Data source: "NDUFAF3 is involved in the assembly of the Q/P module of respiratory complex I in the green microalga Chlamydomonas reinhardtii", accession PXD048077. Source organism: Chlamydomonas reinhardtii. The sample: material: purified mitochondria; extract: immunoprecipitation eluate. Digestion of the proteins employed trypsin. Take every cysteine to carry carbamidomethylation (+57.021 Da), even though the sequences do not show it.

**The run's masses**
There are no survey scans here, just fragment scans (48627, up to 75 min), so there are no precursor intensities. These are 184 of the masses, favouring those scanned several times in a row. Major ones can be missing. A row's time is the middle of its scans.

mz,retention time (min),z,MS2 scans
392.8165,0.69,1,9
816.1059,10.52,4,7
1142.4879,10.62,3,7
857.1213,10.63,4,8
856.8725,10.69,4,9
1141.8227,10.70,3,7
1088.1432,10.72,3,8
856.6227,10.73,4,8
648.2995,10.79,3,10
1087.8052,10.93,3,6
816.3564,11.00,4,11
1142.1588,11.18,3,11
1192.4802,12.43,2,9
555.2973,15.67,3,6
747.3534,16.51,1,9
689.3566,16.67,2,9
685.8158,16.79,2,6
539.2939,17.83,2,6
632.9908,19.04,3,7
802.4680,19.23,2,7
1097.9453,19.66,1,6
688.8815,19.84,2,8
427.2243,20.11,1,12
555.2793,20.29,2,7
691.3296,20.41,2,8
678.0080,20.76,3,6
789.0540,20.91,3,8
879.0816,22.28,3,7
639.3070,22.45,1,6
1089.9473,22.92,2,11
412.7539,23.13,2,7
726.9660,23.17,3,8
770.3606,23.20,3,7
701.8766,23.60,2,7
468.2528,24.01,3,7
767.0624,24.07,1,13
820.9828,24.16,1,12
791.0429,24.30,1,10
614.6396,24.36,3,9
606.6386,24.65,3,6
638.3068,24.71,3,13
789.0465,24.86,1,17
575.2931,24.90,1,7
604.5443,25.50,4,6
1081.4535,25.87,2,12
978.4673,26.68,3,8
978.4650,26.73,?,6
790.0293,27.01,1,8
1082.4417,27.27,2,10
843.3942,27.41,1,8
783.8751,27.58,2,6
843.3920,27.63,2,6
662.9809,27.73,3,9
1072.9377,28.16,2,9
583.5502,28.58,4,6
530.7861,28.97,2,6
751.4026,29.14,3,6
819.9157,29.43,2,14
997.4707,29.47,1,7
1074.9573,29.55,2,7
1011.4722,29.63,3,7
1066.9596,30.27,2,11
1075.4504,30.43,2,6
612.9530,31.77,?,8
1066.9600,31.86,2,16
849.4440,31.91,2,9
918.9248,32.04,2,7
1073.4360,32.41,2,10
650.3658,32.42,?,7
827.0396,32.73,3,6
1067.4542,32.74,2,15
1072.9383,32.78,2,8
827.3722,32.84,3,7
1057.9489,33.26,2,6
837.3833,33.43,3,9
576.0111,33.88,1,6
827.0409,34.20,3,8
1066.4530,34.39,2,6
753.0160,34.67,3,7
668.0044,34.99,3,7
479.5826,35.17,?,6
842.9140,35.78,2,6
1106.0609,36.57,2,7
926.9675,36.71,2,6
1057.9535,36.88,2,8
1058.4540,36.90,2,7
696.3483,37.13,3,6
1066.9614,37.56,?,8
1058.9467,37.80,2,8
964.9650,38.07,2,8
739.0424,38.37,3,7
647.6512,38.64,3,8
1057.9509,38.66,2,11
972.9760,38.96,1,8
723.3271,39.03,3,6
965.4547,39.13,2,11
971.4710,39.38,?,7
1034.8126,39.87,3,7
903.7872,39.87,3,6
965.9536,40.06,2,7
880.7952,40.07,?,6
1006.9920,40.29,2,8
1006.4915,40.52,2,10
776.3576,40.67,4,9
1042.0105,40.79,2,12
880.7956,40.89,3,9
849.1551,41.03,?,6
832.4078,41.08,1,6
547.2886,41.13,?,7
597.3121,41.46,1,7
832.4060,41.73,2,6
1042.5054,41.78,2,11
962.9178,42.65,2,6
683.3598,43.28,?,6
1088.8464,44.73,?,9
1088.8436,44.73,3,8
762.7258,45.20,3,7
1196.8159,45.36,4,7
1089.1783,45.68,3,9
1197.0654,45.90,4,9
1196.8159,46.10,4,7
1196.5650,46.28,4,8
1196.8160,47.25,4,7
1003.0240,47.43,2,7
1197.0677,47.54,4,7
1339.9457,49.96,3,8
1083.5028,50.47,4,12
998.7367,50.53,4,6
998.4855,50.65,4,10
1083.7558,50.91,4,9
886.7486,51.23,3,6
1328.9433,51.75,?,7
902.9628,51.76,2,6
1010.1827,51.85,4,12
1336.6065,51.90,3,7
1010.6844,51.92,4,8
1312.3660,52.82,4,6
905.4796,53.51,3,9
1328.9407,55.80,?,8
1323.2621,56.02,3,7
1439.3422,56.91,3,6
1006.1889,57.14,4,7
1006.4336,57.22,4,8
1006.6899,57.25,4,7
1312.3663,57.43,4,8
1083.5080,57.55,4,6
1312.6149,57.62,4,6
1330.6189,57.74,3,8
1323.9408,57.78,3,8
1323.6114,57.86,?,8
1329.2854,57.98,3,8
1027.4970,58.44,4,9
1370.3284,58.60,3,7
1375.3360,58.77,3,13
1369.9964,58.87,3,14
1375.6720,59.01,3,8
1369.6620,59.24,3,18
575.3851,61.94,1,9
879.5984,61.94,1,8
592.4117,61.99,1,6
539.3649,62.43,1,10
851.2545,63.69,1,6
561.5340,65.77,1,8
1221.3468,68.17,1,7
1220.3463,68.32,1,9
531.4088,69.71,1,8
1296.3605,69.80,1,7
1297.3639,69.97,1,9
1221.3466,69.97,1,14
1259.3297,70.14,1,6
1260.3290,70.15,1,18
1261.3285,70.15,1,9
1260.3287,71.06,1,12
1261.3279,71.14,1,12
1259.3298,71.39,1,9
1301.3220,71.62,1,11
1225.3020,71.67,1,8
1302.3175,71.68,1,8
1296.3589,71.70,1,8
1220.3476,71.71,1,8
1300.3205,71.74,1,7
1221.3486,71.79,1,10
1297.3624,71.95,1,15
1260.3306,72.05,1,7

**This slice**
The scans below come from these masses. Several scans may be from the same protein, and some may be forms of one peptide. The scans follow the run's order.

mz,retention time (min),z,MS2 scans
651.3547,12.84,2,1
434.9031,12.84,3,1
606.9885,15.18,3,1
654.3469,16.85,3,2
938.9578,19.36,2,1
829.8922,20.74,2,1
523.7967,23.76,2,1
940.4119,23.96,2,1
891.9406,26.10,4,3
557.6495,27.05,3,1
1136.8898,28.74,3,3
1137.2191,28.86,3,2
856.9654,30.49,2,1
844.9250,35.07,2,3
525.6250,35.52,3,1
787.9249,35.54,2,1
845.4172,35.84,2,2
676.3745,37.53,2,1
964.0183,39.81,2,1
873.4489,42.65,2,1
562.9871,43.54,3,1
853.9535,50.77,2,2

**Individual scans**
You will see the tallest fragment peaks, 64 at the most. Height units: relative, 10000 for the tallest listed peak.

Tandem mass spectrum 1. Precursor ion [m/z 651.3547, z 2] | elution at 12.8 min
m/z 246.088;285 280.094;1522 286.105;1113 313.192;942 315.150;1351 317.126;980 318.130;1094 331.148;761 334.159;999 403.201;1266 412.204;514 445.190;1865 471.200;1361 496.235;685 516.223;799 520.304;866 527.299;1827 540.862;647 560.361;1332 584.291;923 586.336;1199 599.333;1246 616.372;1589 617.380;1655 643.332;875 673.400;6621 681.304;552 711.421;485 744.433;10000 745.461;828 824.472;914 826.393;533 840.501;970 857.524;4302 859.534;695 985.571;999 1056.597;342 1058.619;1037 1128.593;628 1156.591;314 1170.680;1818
Peak identities:
y_7: 616.37
y_8 +G: 673.40
y_9 +A: 744.43
y_10 +L: 857.52
y_11 +Q: 985.57
y_12 +A: 1056.60
y_13 +N: 1170.68
b_2 +MN: 246.09
b_3 +A: 317.13
b_4 +Q: 445.19
y_10-NH3: 840.50
y_12-NH3^2+: 520.30
Candidates, best first:
1) MNAQLAGGVKGGAK | 0.99
Source protein: Acetyltransferase component of pyruvate dehydrogenase complex (CHLRE_09g386735v5, A0A2K3DCF4)

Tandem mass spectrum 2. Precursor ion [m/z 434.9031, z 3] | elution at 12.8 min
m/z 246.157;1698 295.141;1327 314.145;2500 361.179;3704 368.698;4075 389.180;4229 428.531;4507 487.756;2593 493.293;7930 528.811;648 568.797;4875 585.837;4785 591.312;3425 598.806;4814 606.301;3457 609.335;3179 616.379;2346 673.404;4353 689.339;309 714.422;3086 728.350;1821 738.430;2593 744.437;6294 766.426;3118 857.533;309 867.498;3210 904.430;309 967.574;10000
Peak identities:
y_7: 616.38
y_8 +G: 673.40
y_9 +A: 744.44
y_10 +L: 857.53
y_11^2+ +Q: 493.29
y_12^2+ +A: 528.81
y_13^2+ +N: 585.84
int. NAQ: 314.15
Candidates, best first:
1) MNAQLAGGVKGGAK with an M+1 precursor | 0.90
2) MN(deam)AQLAGGVKGGAK | 0.10
A deamidated peptide is hard to tell from a heavier isotope of the unmodified one.
Source protein: Acetyltransferase component of pyruvate dehydrogenase complex (CHLRE_09g386735v5, A0A2K3DCF4)

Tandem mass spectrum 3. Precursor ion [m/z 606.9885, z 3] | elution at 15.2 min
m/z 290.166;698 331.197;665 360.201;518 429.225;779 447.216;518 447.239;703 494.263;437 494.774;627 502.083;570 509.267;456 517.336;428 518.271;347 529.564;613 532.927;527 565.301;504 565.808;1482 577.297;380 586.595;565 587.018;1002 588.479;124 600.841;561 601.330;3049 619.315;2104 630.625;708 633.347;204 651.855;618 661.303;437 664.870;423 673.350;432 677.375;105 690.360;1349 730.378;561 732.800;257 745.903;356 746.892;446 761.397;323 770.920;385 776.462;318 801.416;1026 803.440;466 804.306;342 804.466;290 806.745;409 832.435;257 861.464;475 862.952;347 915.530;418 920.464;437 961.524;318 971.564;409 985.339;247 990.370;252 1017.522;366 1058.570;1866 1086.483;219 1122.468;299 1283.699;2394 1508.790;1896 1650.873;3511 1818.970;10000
Peak identities:
y_4: 360.20
y_5 +S: 447.24
y_6 +A: 518.27
y_7 +T: 619.32
y_8 +A: 690.36
y_9 +A: 761.40
y_10 +A: 832.44
y_17: 1508.79
y_19 +AA: 1650.87
y_20^2+ +A: 861.46
b_7^2+: 331.20
b_9 +AA: 803.44
b_11^2+ +PS: 494.26
b_12 +A: 1058.57
b_13^2+ +A: 565.30
b_17^2+: 730.38
y_5-H2O: 429.23
y_17-H2O^2+: 745.90
b_15-H2O: 1283.70
prec: 1818.97
Candidates, best first:
1) PAAAPRPAAPSAAATASAGGR | 0.99
Source protein: Acetyltransferase component of pyruvate dehydrogenase complex (CHLRE_09g386735v5, A0A2K3DCF4)

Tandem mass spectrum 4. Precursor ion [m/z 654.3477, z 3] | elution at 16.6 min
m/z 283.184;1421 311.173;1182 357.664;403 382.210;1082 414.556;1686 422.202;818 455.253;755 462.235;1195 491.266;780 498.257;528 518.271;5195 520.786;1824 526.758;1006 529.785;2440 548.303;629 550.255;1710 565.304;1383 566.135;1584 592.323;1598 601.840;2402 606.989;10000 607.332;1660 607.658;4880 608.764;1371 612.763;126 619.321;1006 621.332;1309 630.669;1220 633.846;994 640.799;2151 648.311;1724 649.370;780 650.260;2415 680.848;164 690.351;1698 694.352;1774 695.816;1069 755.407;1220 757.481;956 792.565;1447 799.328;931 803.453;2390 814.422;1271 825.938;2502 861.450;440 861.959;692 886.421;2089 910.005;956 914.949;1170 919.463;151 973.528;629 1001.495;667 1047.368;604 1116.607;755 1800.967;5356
Against scan 3, this peptide measures about 142.08 Da heavier. The peaks in common include scan 3's y_6, y_7, y_8 and y_20^2+. Moved by the same mass, divided by the ion's charge: that scan's b_11^2+ to 565.30 (b_13^2+ here).
Peak identities:
y_6: 518.27
y_7 +T: 619.32
y_8 +A: 690.35
y_11 +SAA: 919.46
y_19^2+: 825.94
y_20^2+ +A: 861.45
y_21^3+ +P: 606.99
y_22^3+ +A: 630.67
b_4: 311.17
b_5 +A: 382.21
b_9: 803.45
b_13^2+: 565.30
y_10-H2O: 814.42
y_21-H2O: 1800.97
b_14-NH3^2+: 592.32
y_20^2+ 13C: 861.96
Candidates, best first:
1) AAPAAAPRPAAPSAAATASAGGR | 0.90
Source protein: Acetyltransferase component of pyruvate dehydrogenase complex (CHLRE_09g386735v5, A0A2K3DCF4)

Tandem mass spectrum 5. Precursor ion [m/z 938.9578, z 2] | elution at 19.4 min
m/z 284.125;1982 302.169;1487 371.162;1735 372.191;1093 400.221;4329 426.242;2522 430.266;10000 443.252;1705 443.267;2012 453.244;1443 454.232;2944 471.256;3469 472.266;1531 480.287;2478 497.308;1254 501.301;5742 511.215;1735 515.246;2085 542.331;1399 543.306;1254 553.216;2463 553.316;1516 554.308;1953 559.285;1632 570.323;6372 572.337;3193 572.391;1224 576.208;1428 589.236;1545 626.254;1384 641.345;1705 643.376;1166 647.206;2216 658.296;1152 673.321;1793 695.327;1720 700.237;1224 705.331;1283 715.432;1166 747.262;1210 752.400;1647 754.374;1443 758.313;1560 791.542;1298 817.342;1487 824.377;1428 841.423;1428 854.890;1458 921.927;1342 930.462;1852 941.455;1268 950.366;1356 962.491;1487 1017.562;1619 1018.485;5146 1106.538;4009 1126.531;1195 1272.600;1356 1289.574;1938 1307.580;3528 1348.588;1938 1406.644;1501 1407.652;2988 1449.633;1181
Peak identities:
y_4: 430.27
y_5 +A: 501.30
y_6 +A: 572.34
y_7 +A: 643.38
y_11: 1018.49
y_14 +DSS: 1307.58
y_15 +V: 1406.64
b_4: 372.19
b_5 +V: 471.26
b_6 +V: 570.32
y_14-H2O: 1289.57
y_15-NH3^2+: 695.33
b_5-H2O: 453.24
b_5-NH3: 454.23
b_8-H2O: 754.37
a_6: 542.33
int. VSNV: 400.22
Candidates, best first:
1) AVSNVVDSSGCSAAAAPVSK | 0.90
Source protein: Uncharacterized protein (CHLRE_10g431100v5, A0A2K3D9V9)

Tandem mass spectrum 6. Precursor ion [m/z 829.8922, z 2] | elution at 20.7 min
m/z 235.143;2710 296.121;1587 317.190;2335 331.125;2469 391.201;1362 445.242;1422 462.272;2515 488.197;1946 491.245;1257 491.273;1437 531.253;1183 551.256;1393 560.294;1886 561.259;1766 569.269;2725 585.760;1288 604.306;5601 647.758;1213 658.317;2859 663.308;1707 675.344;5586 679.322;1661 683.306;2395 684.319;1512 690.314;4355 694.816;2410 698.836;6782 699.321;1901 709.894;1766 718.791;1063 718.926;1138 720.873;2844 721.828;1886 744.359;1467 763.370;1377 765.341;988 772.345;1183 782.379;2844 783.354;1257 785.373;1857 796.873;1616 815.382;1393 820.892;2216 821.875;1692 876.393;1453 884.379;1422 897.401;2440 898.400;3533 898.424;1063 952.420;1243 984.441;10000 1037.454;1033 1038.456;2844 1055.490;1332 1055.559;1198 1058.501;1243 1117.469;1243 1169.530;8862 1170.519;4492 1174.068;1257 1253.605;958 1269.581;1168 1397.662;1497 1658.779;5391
Peak identities:
y_5: 569.27
y_6 +N: 683.31
y_7 +V: 782.38
y_8 +D: 897.40
y_9 +S: 984.44
y_10 +A: 1055.49
y_11 +N: 1169.53
y_13^2+ +GV: 663.31
y_14^2+ +A: 698.84
b_4: 391.20
b_6 +VN: 604.31
b_7 +A: 675.34
y_5-H2O: 551.26
y_7-NH3: 765.34
y_10-H2O: 1037.45
y_10-NH3: 1038.46
y_14-NH3^2+: 690.31
b_7-NH3: 658.32
b_8-H2O: 744.36
a_2: 235.14
prec-H2O^2+: 820.89
prec: 1658.78
Candidates, best first:
1) VYAGVNASDVNYSSGR | 0.99
Source protein: Enoyl reductase (ER) domain-containing protein (CHLRE_16g677950v5, A0A2K3CV96)

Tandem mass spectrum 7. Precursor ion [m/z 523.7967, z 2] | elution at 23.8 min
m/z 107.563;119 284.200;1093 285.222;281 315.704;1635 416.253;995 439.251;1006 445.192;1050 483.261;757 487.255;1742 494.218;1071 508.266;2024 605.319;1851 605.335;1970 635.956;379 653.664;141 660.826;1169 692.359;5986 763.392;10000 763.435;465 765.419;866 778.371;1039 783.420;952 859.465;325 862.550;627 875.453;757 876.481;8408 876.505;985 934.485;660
Peak identities:
y_5: 605.32
y_6 +S: 692.36
y_7 +A: 763.39
y_8 +L: 876.48
b_3 +AVL: 284.20
y_4-NH3: 487.26
y_8-NH3: 859.47
Candidates, best first:
1) AVLASTLTDR | 0.90
Source protein: CR042 protein (CHLRE_03g171550v5, Q84X76)

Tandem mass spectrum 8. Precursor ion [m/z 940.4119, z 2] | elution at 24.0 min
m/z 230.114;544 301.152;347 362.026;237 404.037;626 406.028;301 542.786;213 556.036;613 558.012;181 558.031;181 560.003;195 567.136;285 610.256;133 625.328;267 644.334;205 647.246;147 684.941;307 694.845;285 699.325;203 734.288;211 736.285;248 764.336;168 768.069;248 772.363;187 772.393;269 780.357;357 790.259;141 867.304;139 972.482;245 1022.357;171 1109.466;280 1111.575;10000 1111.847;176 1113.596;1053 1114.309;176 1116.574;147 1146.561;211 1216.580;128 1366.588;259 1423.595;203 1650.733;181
Peak identities:
y_2 +PN: 230.11
y_3 +A: 301.15
y_6 +GEC: 647.25
y_7 +S: 734.29
b_7: 772.36
b_10 +SRM: 1146.56
b_15: 1650.73
y_11-H2O^2+: 610.26
b_6-H2O: 625.33
Candidates, best first:
1) TLLEGEESRMSGECAPN | 0.65
2) something else | 0.35

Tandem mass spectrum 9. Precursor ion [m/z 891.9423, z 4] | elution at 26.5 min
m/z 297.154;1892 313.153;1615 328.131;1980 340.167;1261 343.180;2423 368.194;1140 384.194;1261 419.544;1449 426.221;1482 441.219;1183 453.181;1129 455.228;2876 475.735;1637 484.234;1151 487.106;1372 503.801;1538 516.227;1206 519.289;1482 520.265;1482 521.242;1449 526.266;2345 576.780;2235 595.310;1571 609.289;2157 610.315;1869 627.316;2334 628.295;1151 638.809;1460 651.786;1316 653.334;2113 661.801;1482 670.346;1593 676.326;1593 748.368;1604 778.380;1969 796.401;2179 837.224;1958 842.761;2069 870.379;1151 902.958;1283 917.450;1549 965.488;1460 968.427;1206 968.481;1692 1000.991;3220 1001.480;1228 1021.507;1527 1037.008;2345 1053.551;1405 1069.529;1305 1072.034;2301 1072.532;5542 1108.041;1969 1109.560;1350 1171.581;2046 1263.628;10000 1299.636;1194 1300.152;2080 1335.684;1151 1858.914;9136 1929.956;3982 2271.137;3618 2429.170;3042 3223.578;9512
Peak identities:
y_8^2+: 503.80
y_16: 1858.91
y_17 +A: 1929.96
y_17^2+: 965.49
y_18^2+ +A: 1000.99
y_20^2+ +AA: 1072.03
y_22 +GA: 2271.14
y_23^2+ +A: 1171.58
y_24 +S: 2429.17
y_25^2+ +P: 1263.63
y_25^3+: 842.76
y_34: 3223.58
b_7: 526.27
b_11: 796.40
b_13 +TA: 968.48
b_11-H2O: 778.38
b_14-H2O: 1021.51
int. PSAG: 313.15
int. PSAGAA: 455.23
y_20^2+ 13C: 1072.53
Candidates, best first:
1) GAAAAPSAGAATAAPSAGAAAAAGTEGEYTDIPHSQIRR | 0.90
Source protein: Acetyltransferase component of pyruvate dehydrogenase complex (CHLRE_09g386735v5, A0A2K3DCF4)

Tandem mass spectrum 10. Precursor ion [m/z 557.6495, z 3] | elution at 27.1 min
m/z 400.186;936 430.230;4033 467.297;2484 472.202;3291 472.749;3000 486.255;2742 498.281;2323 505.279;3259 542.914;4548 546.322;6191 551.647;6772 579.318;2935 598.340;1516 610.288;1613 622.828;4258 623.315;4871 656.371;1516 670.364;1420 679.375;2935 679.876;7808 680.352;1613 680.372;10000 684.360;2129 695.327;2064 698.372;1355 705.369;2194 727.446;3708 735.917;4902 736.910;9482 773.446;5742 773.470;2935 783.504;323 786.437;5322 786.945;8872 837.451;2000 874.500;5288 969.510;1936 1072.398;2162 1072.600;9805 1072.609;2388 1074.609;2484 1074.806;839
Peak identities:
y_5: 546.32
y_7 +VQ: 773.45
y_8 +T: 874.50
y_10 +PT: 1072.60
y_12^2+ +GD: 622.83
y_13^2+ +L: 679.38
y_14^2+ +L: 735.92
y_15^2+ +T: 786.44
y_6-H2O: 656.37
y_13-H2O^2+: 670.36
prec-H2O^3+: 551.65
int. QAEA: 400.19
int. TTVQ: 430.23
y_15^2+ 13C: 786.95
Candidates, best first:
1) VTLLGDPTTVQAEAKK | 0.99
Source protein: Phosphate acetyltransferase (CHLRE_17g699000v5, A0A2K3CNT9)

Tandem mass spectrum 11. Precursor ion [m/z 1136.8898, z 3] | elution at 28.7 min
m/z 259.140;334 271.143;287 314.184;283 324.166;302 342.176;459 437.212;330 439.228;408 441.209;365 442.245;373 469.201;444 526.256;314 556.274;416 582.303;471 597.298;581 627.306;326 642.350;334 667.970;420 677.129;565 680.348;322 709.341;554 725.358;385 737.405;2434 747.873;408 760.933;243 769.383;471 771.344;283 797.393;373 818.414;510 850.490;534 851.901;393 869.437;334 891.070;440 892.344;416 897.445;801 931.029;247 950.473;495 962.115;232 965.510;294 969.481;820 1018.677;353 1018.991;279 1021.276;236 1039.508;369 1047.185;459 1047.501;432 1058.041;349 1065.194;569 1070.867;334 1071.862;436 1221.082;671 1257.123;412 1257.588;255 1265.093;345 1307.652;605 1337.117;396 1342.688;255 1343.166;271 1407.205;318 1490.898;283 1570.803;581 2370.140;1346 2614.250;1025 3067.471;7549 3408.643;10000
Peak identities:
y_6: 737.41
y_7 +I: 850.49
y_8 +D: 965.51
y_15^2+: 851.90
y_24: 2370.14
y_25^2+ +A: 1221.08
y_33: 3067.47
b_4: 271.14
b_5 +A: 342.18
b_6 +P: 439.23
b_7 +S: 526.26
b_8 +A: 597.30
b_10 +GA: 725.36
b_12 +AT: 897.45
b_14 +AA: 1039.51
b_5-H2O: 324.17
b_13-H2O: 950.47
a_5: 314.18
prec: 3408.64
Candidates, best first:
1) GAAAAPSAGAATAAPSAGAAAAAGTEGEYTDIPHSQIR | 0.90
Source protein: Acetyltransferase component of pyruvate dehydrogenase complex (CHLRE_09g386735v5, A0A2K3DCF4)

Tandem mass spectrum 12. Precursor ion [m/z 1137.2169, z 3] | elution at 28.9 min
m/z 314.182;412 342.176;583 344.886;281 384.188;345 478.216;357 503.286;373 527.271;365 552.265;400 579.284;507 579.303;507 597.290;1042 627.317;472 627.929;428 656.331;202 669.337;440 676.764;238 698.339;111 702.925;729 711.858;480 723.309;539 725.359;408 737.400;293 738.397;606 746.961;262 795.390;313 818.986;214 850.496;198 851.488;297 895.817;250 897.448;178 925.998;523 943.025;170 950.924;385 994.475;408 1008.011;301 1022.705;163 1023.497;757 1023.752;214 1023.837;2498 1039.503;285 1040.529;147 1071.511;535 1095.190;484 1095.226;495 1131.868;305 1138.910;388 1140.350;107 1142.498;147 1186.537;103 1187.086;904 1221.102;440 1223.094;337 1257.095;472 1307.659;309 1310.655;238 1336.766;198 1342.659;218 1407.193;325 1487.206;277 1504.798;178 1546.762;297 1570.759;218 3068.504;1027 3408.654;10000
Peak identities:
y_4: 503.29
y_6 +PH: 737.40
y_7 +I: 850.50
y_25^2+: 1221.10
y_28^2+ +ATA: 1342.66
b_5: 342.18
b_8 +PSA: 597.29
b_10 +GA: 725.36
b_12 +AT: 897.45
b_14 +AA: 1039.50
b_8-H2O: 579.28
b_21-H2O: 1546.76
a_5: 314.18
prec: 3408.65
y_6 13C: 738.40
Candidates, best first:
1) GAAAAPSAGAATAAPSAGAAAAAGTEGEYTDIPHSQIR with an M+1 precursor | 0.30
2) GAAAAPSAGAATAAPSAGAAAAAGTEGEYTDIPHSQ(deam)IR | 0.15
3) something else | 0.55
A deamidated peptide is hard to tell from a heavier isotope of the unmodified one.
Source protein: Acetyltransferase component of pyruvate dehydrogenase complex (CHLRE_09g386735v5, A0A2K3DCF4), if the peptide is right

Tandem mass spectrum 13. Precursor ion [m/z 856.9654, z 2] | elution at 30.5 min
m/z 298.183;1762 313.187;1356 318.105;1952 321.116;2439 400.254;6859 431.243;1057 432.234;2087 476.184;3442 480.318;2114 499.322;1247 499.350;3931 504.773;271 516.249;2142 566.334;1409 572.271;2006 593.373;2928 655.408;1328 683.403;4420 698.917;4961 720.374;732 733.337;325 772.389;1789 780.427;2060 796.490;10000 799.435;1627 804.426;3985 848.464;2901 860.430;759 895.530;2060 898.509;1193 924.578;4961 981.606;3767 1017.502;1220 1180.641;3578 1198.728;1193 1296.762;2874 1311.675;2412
Peak identities:
y_4: 400.25
y_5 +V: 499.32
y_8 +PLS: 796.49
y_9 +K: 924.58
y_10 +G: 981.61
b_5: 516.25
Candidates, best first:
1) GMEVVDTGKPLSVPVGK | 0.90
Source protein: ATP synthase subunit beta, chloroplastic (atpB, P06541)

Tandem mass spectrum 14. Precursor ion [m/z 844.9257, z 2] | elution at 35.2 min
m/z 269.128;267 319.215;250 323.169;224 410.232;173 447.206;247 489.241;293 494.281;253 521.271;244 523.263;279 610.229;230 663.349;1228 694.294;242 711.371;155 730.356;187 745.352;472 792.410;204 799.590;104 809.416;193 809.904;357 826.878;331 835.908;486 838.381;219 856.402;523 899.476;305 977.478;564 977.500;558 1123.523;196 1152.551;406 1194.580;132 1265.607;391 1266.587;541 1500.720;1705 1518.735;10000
Peak identities:
y_5: 663.35
y_7 +WQ: 977.48
y_7^2+: 489.24
y_10 +NSS: 1265.61
y_13 +PGV: 1518.74
y_14^2+ +V: 809.42
y_13-H2O: 1500.72
b_6-NH3: 521.27
prec-H2O^2+: 835.91
Candidates, best first:
1) AVPGVNSSWQPDYIR | 0.90
Source protein: Acetyltransferase component of pyruvate dehydrogenase complex (CHLRE_09g386735v5, A0A2K3DCF4)

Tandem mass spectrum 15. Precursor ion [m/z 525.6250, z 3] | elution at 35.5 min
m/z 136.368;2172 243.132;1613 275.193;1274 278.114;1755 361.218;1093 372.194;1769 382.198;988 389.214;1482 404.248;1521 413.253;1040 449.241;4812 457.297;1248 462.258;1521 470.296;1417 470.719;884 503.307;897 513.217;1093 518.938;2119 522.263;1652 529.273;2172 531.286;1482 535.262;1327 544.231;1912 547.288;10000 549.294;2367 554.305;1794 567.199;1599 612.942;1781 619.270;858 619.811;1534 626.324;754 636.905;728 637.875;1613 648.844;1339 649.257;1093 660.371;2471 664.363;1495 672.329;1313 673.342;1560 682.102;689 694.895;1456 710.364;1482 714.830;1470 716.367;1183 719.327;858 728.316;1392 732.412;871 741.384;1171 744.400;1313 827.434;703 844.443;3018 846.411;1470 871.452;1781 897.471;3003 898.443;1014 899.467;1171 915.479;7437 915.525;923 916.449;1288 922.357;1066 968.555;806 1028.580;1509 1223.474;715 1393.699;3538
Peak identities:
y_3 +DVR: 389.21
y_5 +SA: 547.29
y_6 +I: 660.37
y_13^2+: 694.90
b_7^2+: 372.19
b_8 +T: 844.44
b_9 +A: 915.48
b_10 +I: 1028.58
y_5-H2O: 529.27
b_9-H2O: 897.47
b_9-NH3: 898.44
b_9-H2O^2+: 449.24
b_11-H2O^2+: 549.29
Candidates, best first:
1) DADLKSLTAISADVR | 0.85
2) something else | 0.15
Source protein: Acetyltransferase component of pyruvate dehydrogenase complex (CHLRE_09g386735v5, A0A2K3DCF4)

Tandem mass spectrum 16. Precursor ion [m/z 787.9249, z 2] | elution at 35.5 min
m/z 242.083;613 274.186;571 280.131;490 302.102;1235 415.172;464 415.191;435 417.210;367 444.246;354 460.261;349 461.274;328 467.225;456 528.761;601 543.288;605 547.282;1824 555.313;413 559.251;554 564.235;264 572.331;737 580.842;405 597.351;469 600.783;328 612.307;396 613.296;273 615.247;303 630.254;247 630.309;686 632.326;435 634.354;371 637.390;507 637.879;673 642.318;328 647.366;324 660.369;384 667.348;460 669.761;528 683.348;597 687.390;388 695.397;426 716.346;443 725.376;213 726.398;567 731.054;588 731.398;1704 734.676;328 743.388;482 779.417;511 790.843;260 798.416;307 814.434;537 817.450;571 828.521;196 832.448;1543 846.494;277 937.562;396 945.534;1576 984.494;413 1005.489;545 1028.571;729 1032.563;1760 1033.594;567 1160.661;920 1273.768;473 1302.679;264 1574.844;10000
Same neutral mass as scan 15, in a different charge state and at about the same time. Shared peaks include that scan's b_10, y_5 and y_6.
Peak identities:
y_2 +VR: 274.19
y_5 +SAD: 547.28
y_6 +I: 660.37
y_7 +A: 731.40
y_8 +T: 832.45
y_9 +L: 945.53
y_10 +S: 1032.56
y_11 +K: 1160.66
y_11^2+: 580.84
y_12 +L: 1273.77
y_12^2+: 637.39
b_3 +DAD: 302.10
b_5 +LK: 543.29
b_6 +S: 630.31
b_7 +L: 743.39
b_10 +TAI: 1028.57
y_8-H2O: 814.43
y_11-NH3^2+: 572.33
b_6-H2O: 612.31
b_7-H2O: 725.38
b_13-H2O^2+: 642.32
prec-NH3^2+: 779.42
prec: 1574.84
int. DLKS: 444.25
Candidates, best first:
1) DADLKSLTAISADVR | 0.99
Source protein: Acetyltransferase component of pyruvate dehydrogenase complex (CHLRE_09g386735v5, A0A2K3DCF4)

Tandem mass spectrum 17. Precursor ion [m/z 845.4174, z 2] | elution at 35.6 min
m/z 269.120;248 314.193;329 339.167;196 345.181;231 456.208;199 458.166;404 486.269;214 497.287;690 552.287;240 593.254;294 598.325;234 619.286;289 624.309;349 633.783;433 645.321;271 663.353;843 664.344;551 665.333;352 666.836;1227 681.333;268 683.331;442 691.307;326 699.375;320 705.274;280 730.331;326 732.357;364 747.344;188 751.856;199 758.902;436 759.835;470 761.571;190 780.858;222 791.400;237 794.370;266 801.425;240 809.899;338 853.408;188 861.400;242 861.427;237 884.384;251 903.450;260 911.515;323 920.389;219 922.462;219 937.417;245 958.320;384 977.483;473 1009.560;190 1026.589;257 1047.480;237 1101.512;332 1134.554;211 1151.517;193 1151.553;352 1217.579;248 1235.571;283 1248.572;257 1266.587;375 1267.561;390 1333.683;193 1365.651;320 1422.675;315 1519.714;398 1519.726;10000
Against scan 14, this peptide measures about 0.98 Da heavier. Shared peaks include scan 14's y_5 and y_7. Shifted by that mass, divided by the ion's charge: scan 14's y_10 to 1266.59, y_13 to 1519.71, y_14^2+ to 809.90.
Peak identities:
y_5: 663.35
y_6 +Q: 791.40
y_7 +W: 977.48
y_9 +SS: 1151.55
y_10 +N(deam): 1266.59
y_10^2+: 633.78
y_11 +V: 1365.65
y_11^2+: 683.33
y_12 +G: 1422.68
y_13 +P: 1519.71
y_14^2+ +V: 809.90
y_8-NH3: 1047.48
y_10-H2O: 1248.57
y_13-NH3^2+: 751.86
Candidates, best first:
1) AVPGVN(deam)SSWQPDYIR | 0.99
Source protein: Acetyltransferase component of pyruvate dehydrogenase complex (CHLRE_09g386735v5, A0A2K3DCF4)

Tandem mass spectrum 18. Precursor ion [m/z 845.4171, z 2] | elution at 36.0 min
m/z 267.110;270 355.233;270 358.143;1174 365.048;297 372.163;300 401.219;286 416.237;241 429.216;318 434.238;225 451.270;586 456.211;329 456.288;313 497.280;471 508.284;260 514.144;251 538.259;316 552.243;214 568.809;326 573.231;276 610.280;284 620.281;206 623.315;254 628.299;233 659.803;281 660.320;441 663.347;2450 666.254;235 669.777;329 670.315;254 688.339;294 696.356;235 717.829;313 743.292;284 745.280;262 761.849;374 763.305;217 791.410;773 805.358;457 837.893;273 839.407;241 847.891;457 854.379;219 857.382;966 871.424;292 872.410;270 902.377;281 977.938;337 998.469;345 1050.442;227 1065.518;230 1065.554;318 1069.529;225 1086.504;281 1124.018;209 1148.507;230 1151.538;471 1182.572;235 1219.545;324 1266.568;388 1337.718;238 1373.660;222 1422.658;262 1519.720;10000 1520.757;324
Same precursor as scan 17 and at about the same time. Shared peaks include that scan's y_5, y_6, y_9, y_10, y_12 and y_13.
Peak identities:
y_3 +YIR: 451.27
y_5 +PD: 663.35
y_6 +Q: 791.41
y_9 +SSW: 1151.54
y_10 +N(deam): 1266.57
y_12 +GV: 1422.66
y_13 +P: 1519.72
y_3-NH3: 434.24
int. PGVN(deam)S: 456.21
Candidates, best first:
1) AVPGVN(deam)SSWQPDYIR | 0.98
Source protein: Acetyltransferase component of pyruvate dehydrogenase complex (CHLRE_09g386735v5, A0A2K3DCF4)

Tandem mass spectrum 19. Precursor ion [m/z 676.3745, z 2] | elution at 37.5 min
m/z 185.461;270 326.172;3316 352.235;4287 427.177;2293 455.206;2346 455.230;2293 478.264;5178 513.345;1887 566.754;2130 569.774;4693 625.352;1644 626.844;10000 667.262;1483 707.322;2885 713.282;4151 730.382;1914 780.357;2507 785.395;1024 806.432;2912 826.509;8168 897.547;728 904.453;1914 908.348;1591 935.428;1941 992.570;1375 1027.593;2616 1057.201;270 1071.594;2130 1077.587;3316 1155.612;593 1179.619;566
Peak identities:
y_7: 826.51
y_8 +A: 897.55
y_10 +EE: 1155.61
y_11^2+ +P: 626.84
b_3 +VPE: 326.17
b_4 +E: 455.21
b_10: 1077.59
Candidates, best first:
1) VPEEAPLDLIQK | 0.99
Source protein: Uncharacterized protein (CHLRE_10g460750v5, A0A2K3DBU3)

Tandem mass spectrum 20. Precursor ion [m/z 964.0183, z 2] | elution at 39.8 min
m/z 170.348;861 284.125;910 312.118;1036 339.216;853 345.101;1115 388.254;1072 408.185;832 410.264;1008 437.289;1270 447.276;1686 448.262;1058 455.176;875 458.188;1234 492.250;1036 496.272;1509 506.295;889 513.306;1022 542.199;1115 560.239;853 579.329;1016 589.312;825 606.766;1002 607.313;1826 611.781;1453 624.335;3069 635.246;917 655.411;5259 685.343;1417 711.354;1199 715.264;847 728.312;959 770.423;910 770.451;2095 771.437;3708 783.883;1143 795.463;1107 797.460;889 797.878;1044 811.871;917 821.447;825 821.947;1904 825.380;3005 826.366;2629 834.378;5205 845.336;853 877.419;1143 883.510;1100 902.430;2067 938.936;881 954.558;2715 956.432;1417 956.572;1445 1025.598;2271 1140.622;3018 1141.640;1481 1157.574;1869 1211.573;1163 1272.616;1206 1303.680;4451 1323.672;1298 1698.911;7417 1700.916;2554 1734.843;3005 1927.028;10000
Peak identities:
y_4: 388.25
y_7 +PAV: 655.41
y_8 +D: 770.45
y_9 +I: 883.51
y_10 +A: 954.56
y_11 +A: 1025.60
y_11^2+: 513.31
y_12 +D: 1140.62
y_13 +Y: 1303.68
y_16^2+ +PIQ: 821.45
y_17 +G: 1698.91
b_5: 496.27
b_6 +Q: 624.34
b_8 +YD: 902.43
b_11 +AAI: 1157.57
b_12 +D: 1272.62
b_6-NH3: 607.31
b_9-NH3: 956.43
int. EGP: 284.13
Candidates, best first:
1) VEGPIQYDAAIDPAVAAVK | 0.99
Source protein: Phosphate acetyltransferase (CHLRE_17g699000v5, A0A2K3CNT9)

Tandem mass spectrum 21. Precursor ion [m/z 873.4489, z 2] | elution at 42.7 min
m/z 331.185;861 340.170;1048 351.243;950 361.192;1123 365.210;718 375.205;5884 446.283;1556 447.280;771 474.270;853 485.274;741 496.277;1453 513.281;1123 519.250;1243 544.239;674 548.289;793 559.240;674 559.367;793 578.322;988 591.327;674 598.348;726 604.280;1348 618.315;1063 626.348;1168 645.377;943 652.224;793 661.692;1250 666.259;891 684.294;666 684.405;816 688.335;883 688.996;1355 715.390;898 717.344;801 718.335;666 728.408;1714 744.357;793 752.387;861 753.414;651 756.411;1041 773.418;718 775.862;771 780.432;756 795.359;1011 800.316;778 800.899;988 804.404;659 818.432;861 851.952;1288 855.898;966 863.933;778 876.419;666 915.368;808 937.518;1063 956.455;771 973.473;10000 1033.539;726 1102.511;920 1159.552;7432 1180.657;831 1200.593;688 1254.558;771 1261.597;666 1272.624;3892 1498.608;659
Peak identities:
y_5: 548.29
y_8 +VDN: 876.42
y_9 +P: 973.47
y_10 +E: 1102.51
y_11 +G: 1159.55
y_12 +L: 1272.62
b_3 +IFN: 375.21
b_4 +V: 474.27
b_7 +LGE: 773.42
y_9-NH3: 956.46
Candidates, best first:
1) IFNVLGEPVDNMGNVK | 0.90
Source protein: ATP synthase subunit beta, chloroplastic (atpB, P06541)

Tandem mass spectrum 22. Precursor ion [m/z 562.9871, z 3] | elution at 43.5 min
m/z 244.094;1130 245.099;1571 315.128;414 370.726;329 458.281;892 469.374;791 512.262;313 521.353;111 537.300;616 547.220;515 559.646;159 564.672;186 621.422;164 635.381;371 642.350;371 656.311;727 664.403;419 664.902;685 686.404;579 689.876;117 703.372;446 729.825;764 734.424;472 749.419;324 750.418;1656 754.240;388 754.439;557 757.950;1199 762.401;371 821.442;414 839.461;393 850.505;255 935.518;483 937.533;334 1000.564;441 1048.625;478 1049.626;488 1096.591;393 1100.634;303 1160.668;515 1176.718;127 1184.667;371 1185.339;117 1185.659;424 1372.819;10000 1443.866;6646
Peak identities:
y_5: 635.38
y_6 +N: 749.42
y_8 +SV: 935.52
y_10 +KL: 1176.72
y_12 +PV: 1372.82
y_13 +A: 1443.87
y_14^2+ +A: 757.95
b_3 +DGA: 244.09
b_4 +A: 315.13
b_9: 839.46
b_8-H2O: 734.42
b_9-H2O: 821.44
b_15-NH3^2+: 762.40
Candidates, best first:
1) DGAAPVKLSVNDFIIK | 0.99
Source protein: Acetyltransferase component of pyruvate dehydrogenase complex (CHLRE_09g386735v5, A0A2K3DCF4)

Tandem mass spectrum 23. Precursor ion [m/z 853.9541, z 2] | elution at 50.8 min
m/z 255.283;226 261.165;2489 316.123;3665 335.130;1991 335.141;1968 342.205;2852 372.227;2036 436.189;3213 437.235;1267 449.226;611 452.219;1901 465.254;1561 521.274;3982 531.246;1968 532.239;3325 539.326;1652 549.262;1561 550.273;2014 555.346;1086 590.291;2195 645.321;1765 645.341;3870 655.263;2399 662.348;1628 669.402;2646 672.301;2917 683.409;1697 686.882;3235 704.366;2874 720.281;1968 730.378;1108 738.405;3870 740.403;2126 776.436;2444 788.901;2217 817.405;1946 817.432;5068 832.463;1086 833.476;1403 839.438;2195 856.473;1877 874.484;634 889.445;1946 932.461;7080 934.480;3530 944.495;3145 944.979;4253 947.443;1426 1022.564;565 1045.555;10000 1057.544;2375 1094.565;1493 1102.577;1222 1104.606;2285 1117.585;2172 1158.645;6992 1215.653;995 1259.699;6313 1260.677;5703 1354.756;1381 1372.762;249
Peak identities:
y_6: 704.37
y_7 +L: 817.43
y_8 +D: 932.46
y_9 +L: 1045.56
y_10 +L: 1158.65
y_11 +T: 1259.70
y_12 +L: 1372.76
y_12^2+: 686.88
b_3 +GYN: 335.13
b_5 +LT: 549.26
b_6 +L: 662.35
y_3-NH3: 372.23
y_12-H2O: 1354.76
b_5-H2O: 531.25
b_5-NH3: 532.24
b_6-NH3: 645.32
Candidates, best first:
1) GYNLTLLDLDEATLR | 0.99
Source protein: Enoyl reductase (ER) domain-containing protein (CHLRE_16g677950v5, A0A2K3CV96)

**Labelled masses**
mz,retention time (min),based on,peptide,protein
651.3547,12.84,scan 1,MNAQLAGGVKGGAK,Acetyltransferase component of pyruvate dehydrogenase complex (A0A2K3DCF4)
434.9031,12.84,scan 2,MNAQLAGGVKGGAK with an M+1 precursor,Acetyltransferase component of pyruvate dehydrogenase complex (A0A2K3DCF4)
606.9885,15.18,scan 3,PAAAPRPAAPSAAATASAGGR,Acetyltransferase component of pyruvate dehydrogenase complex (A0A2K3DCF4)
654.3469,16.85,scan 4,AAPAAAPRPAAPSAAATASAGGR,Acetyltransferase component of pyruvate dehydrogenase complex (A0A2K3DCF4)
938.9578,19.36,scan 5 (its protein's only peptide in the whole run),AVSNVVDSSGCSAAAAPVSK,Uncharacterized protein (A0A2K3D9V9) (rests on one peptide)
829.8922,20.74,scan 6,VYAGVNASDVNYSSGR,Enoyl reductase (ER) domain-containing protein (A0A2K3CV96)
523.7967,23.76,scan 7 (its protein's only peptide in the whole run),AVLASTLTDR,CR042 protein (Q84X76) (rests on one peptide)
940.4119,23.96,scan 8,TLLEGEESRMSGECAPN (uncertain),-
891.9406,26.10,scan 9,GAAAAPSAGAATAAPSAGAAAAAGTEGEYTDIPHSQIRR,Acetyltransferase component of pyruvate dehydrogenase complex (A0A2K3DCF4)
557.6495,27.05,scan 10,VTLLGDPTTVQAEAKK,Phosphate acetyltransferase (A0A2K3CNT9)
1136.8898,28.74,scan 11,GAAAAPSAGAATAAPSAGAAAAAGTEGEYTDIPHSQIR,Acetyltransferase component of pyruvate dehydrogenase complex (A0A2K3DCF4)
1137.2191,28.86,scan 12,GAAAAPSAGAATAAPSAGAAAAAGTEGEYTDIPHSQIR with an M+1 precursor (only a guess),"Acetyltransferase component of pyruvate dehydrogenase complex (A0A2K3DCF4), if the peptide is right"
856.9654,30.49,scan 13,GMEVVDTGKPLSVPVGK,atpB
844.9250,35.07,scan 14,AVPGVNSSWQPDYIR,Acetyltransferase component of pyruvate dehydrogenase complex (A0A2K3DCF4)
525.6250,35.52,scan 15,DADLKSLTAISADVR,Acetyltransferase component of pyruvate dehydrogenase complex (A0A2K3DCF4)
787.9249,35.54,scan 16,DADLKSLTAISADVR,Acetyltransferase component of pyruvate dehydrogenase complex (A0A2K3DCF4)
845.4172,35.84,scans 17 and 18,AVPGVN(deam)SSWQPDYIR,Acetyltransferase component of pyruvate dehydrogenase complex (A0A2K3DCF4)
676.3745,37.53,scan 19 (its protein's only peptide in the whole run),VPEEAPLDLIQK,Uncharacterized protein (A0A2K3DBU3) (rests on one peptide)
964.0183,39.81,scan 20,VEGPIQYDAAIDPAVAAVK,Phosphate acetyltransferase (A0A2K3CNT9)
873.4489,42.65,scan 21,IFNVLGEPVDNMGNVK,atpB
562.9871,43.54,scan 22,DGAAPVKLSVNDFIIK,Acetyltransferase component of pyruvate dehydrogenase complex (A0A2K3DCF4)
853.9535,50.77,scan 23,GYNLTLLDLDEATLR,Enoyl reductase (ER) domain-containing protein (A0A2K3CV96)

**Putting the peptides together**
- Scans 1, 2, 3, 4, 9, 11, 14, 15, 16, 17, 18 and 22: 8 peptides of Acetyltransferase component of pyruvate dehydrogenase complex (CHLRE_09g386735v5, A0A2K3DCF4). These scans cover residues 295-317, 358-396, 430-459, 467-481 and 505-519 of its 623 residues. Scan 12 may belong here too.
- Scans 6 and 23: 2 peptides of Enoyl reductase (ER) domain-containing protein (CHLRE_16g677950v5, A0A2K3CV96). These scans cover residues 26-40 and 365-380 of its 690 residues.
- Scans 10 and 20: 2 peptides of Phosphate acetyltransferase (CHLRE_17g699000v5, A0A2K3CNT9). These scans cover residues 518-533 and 708-726 of its 816 residues.
- Scans 13 and 21: 2 peptides of ATP synthase subunit beta, chloroplastic (atpB, P06541). These scans cover residues 78-94 and 100-115 of its 481 residues.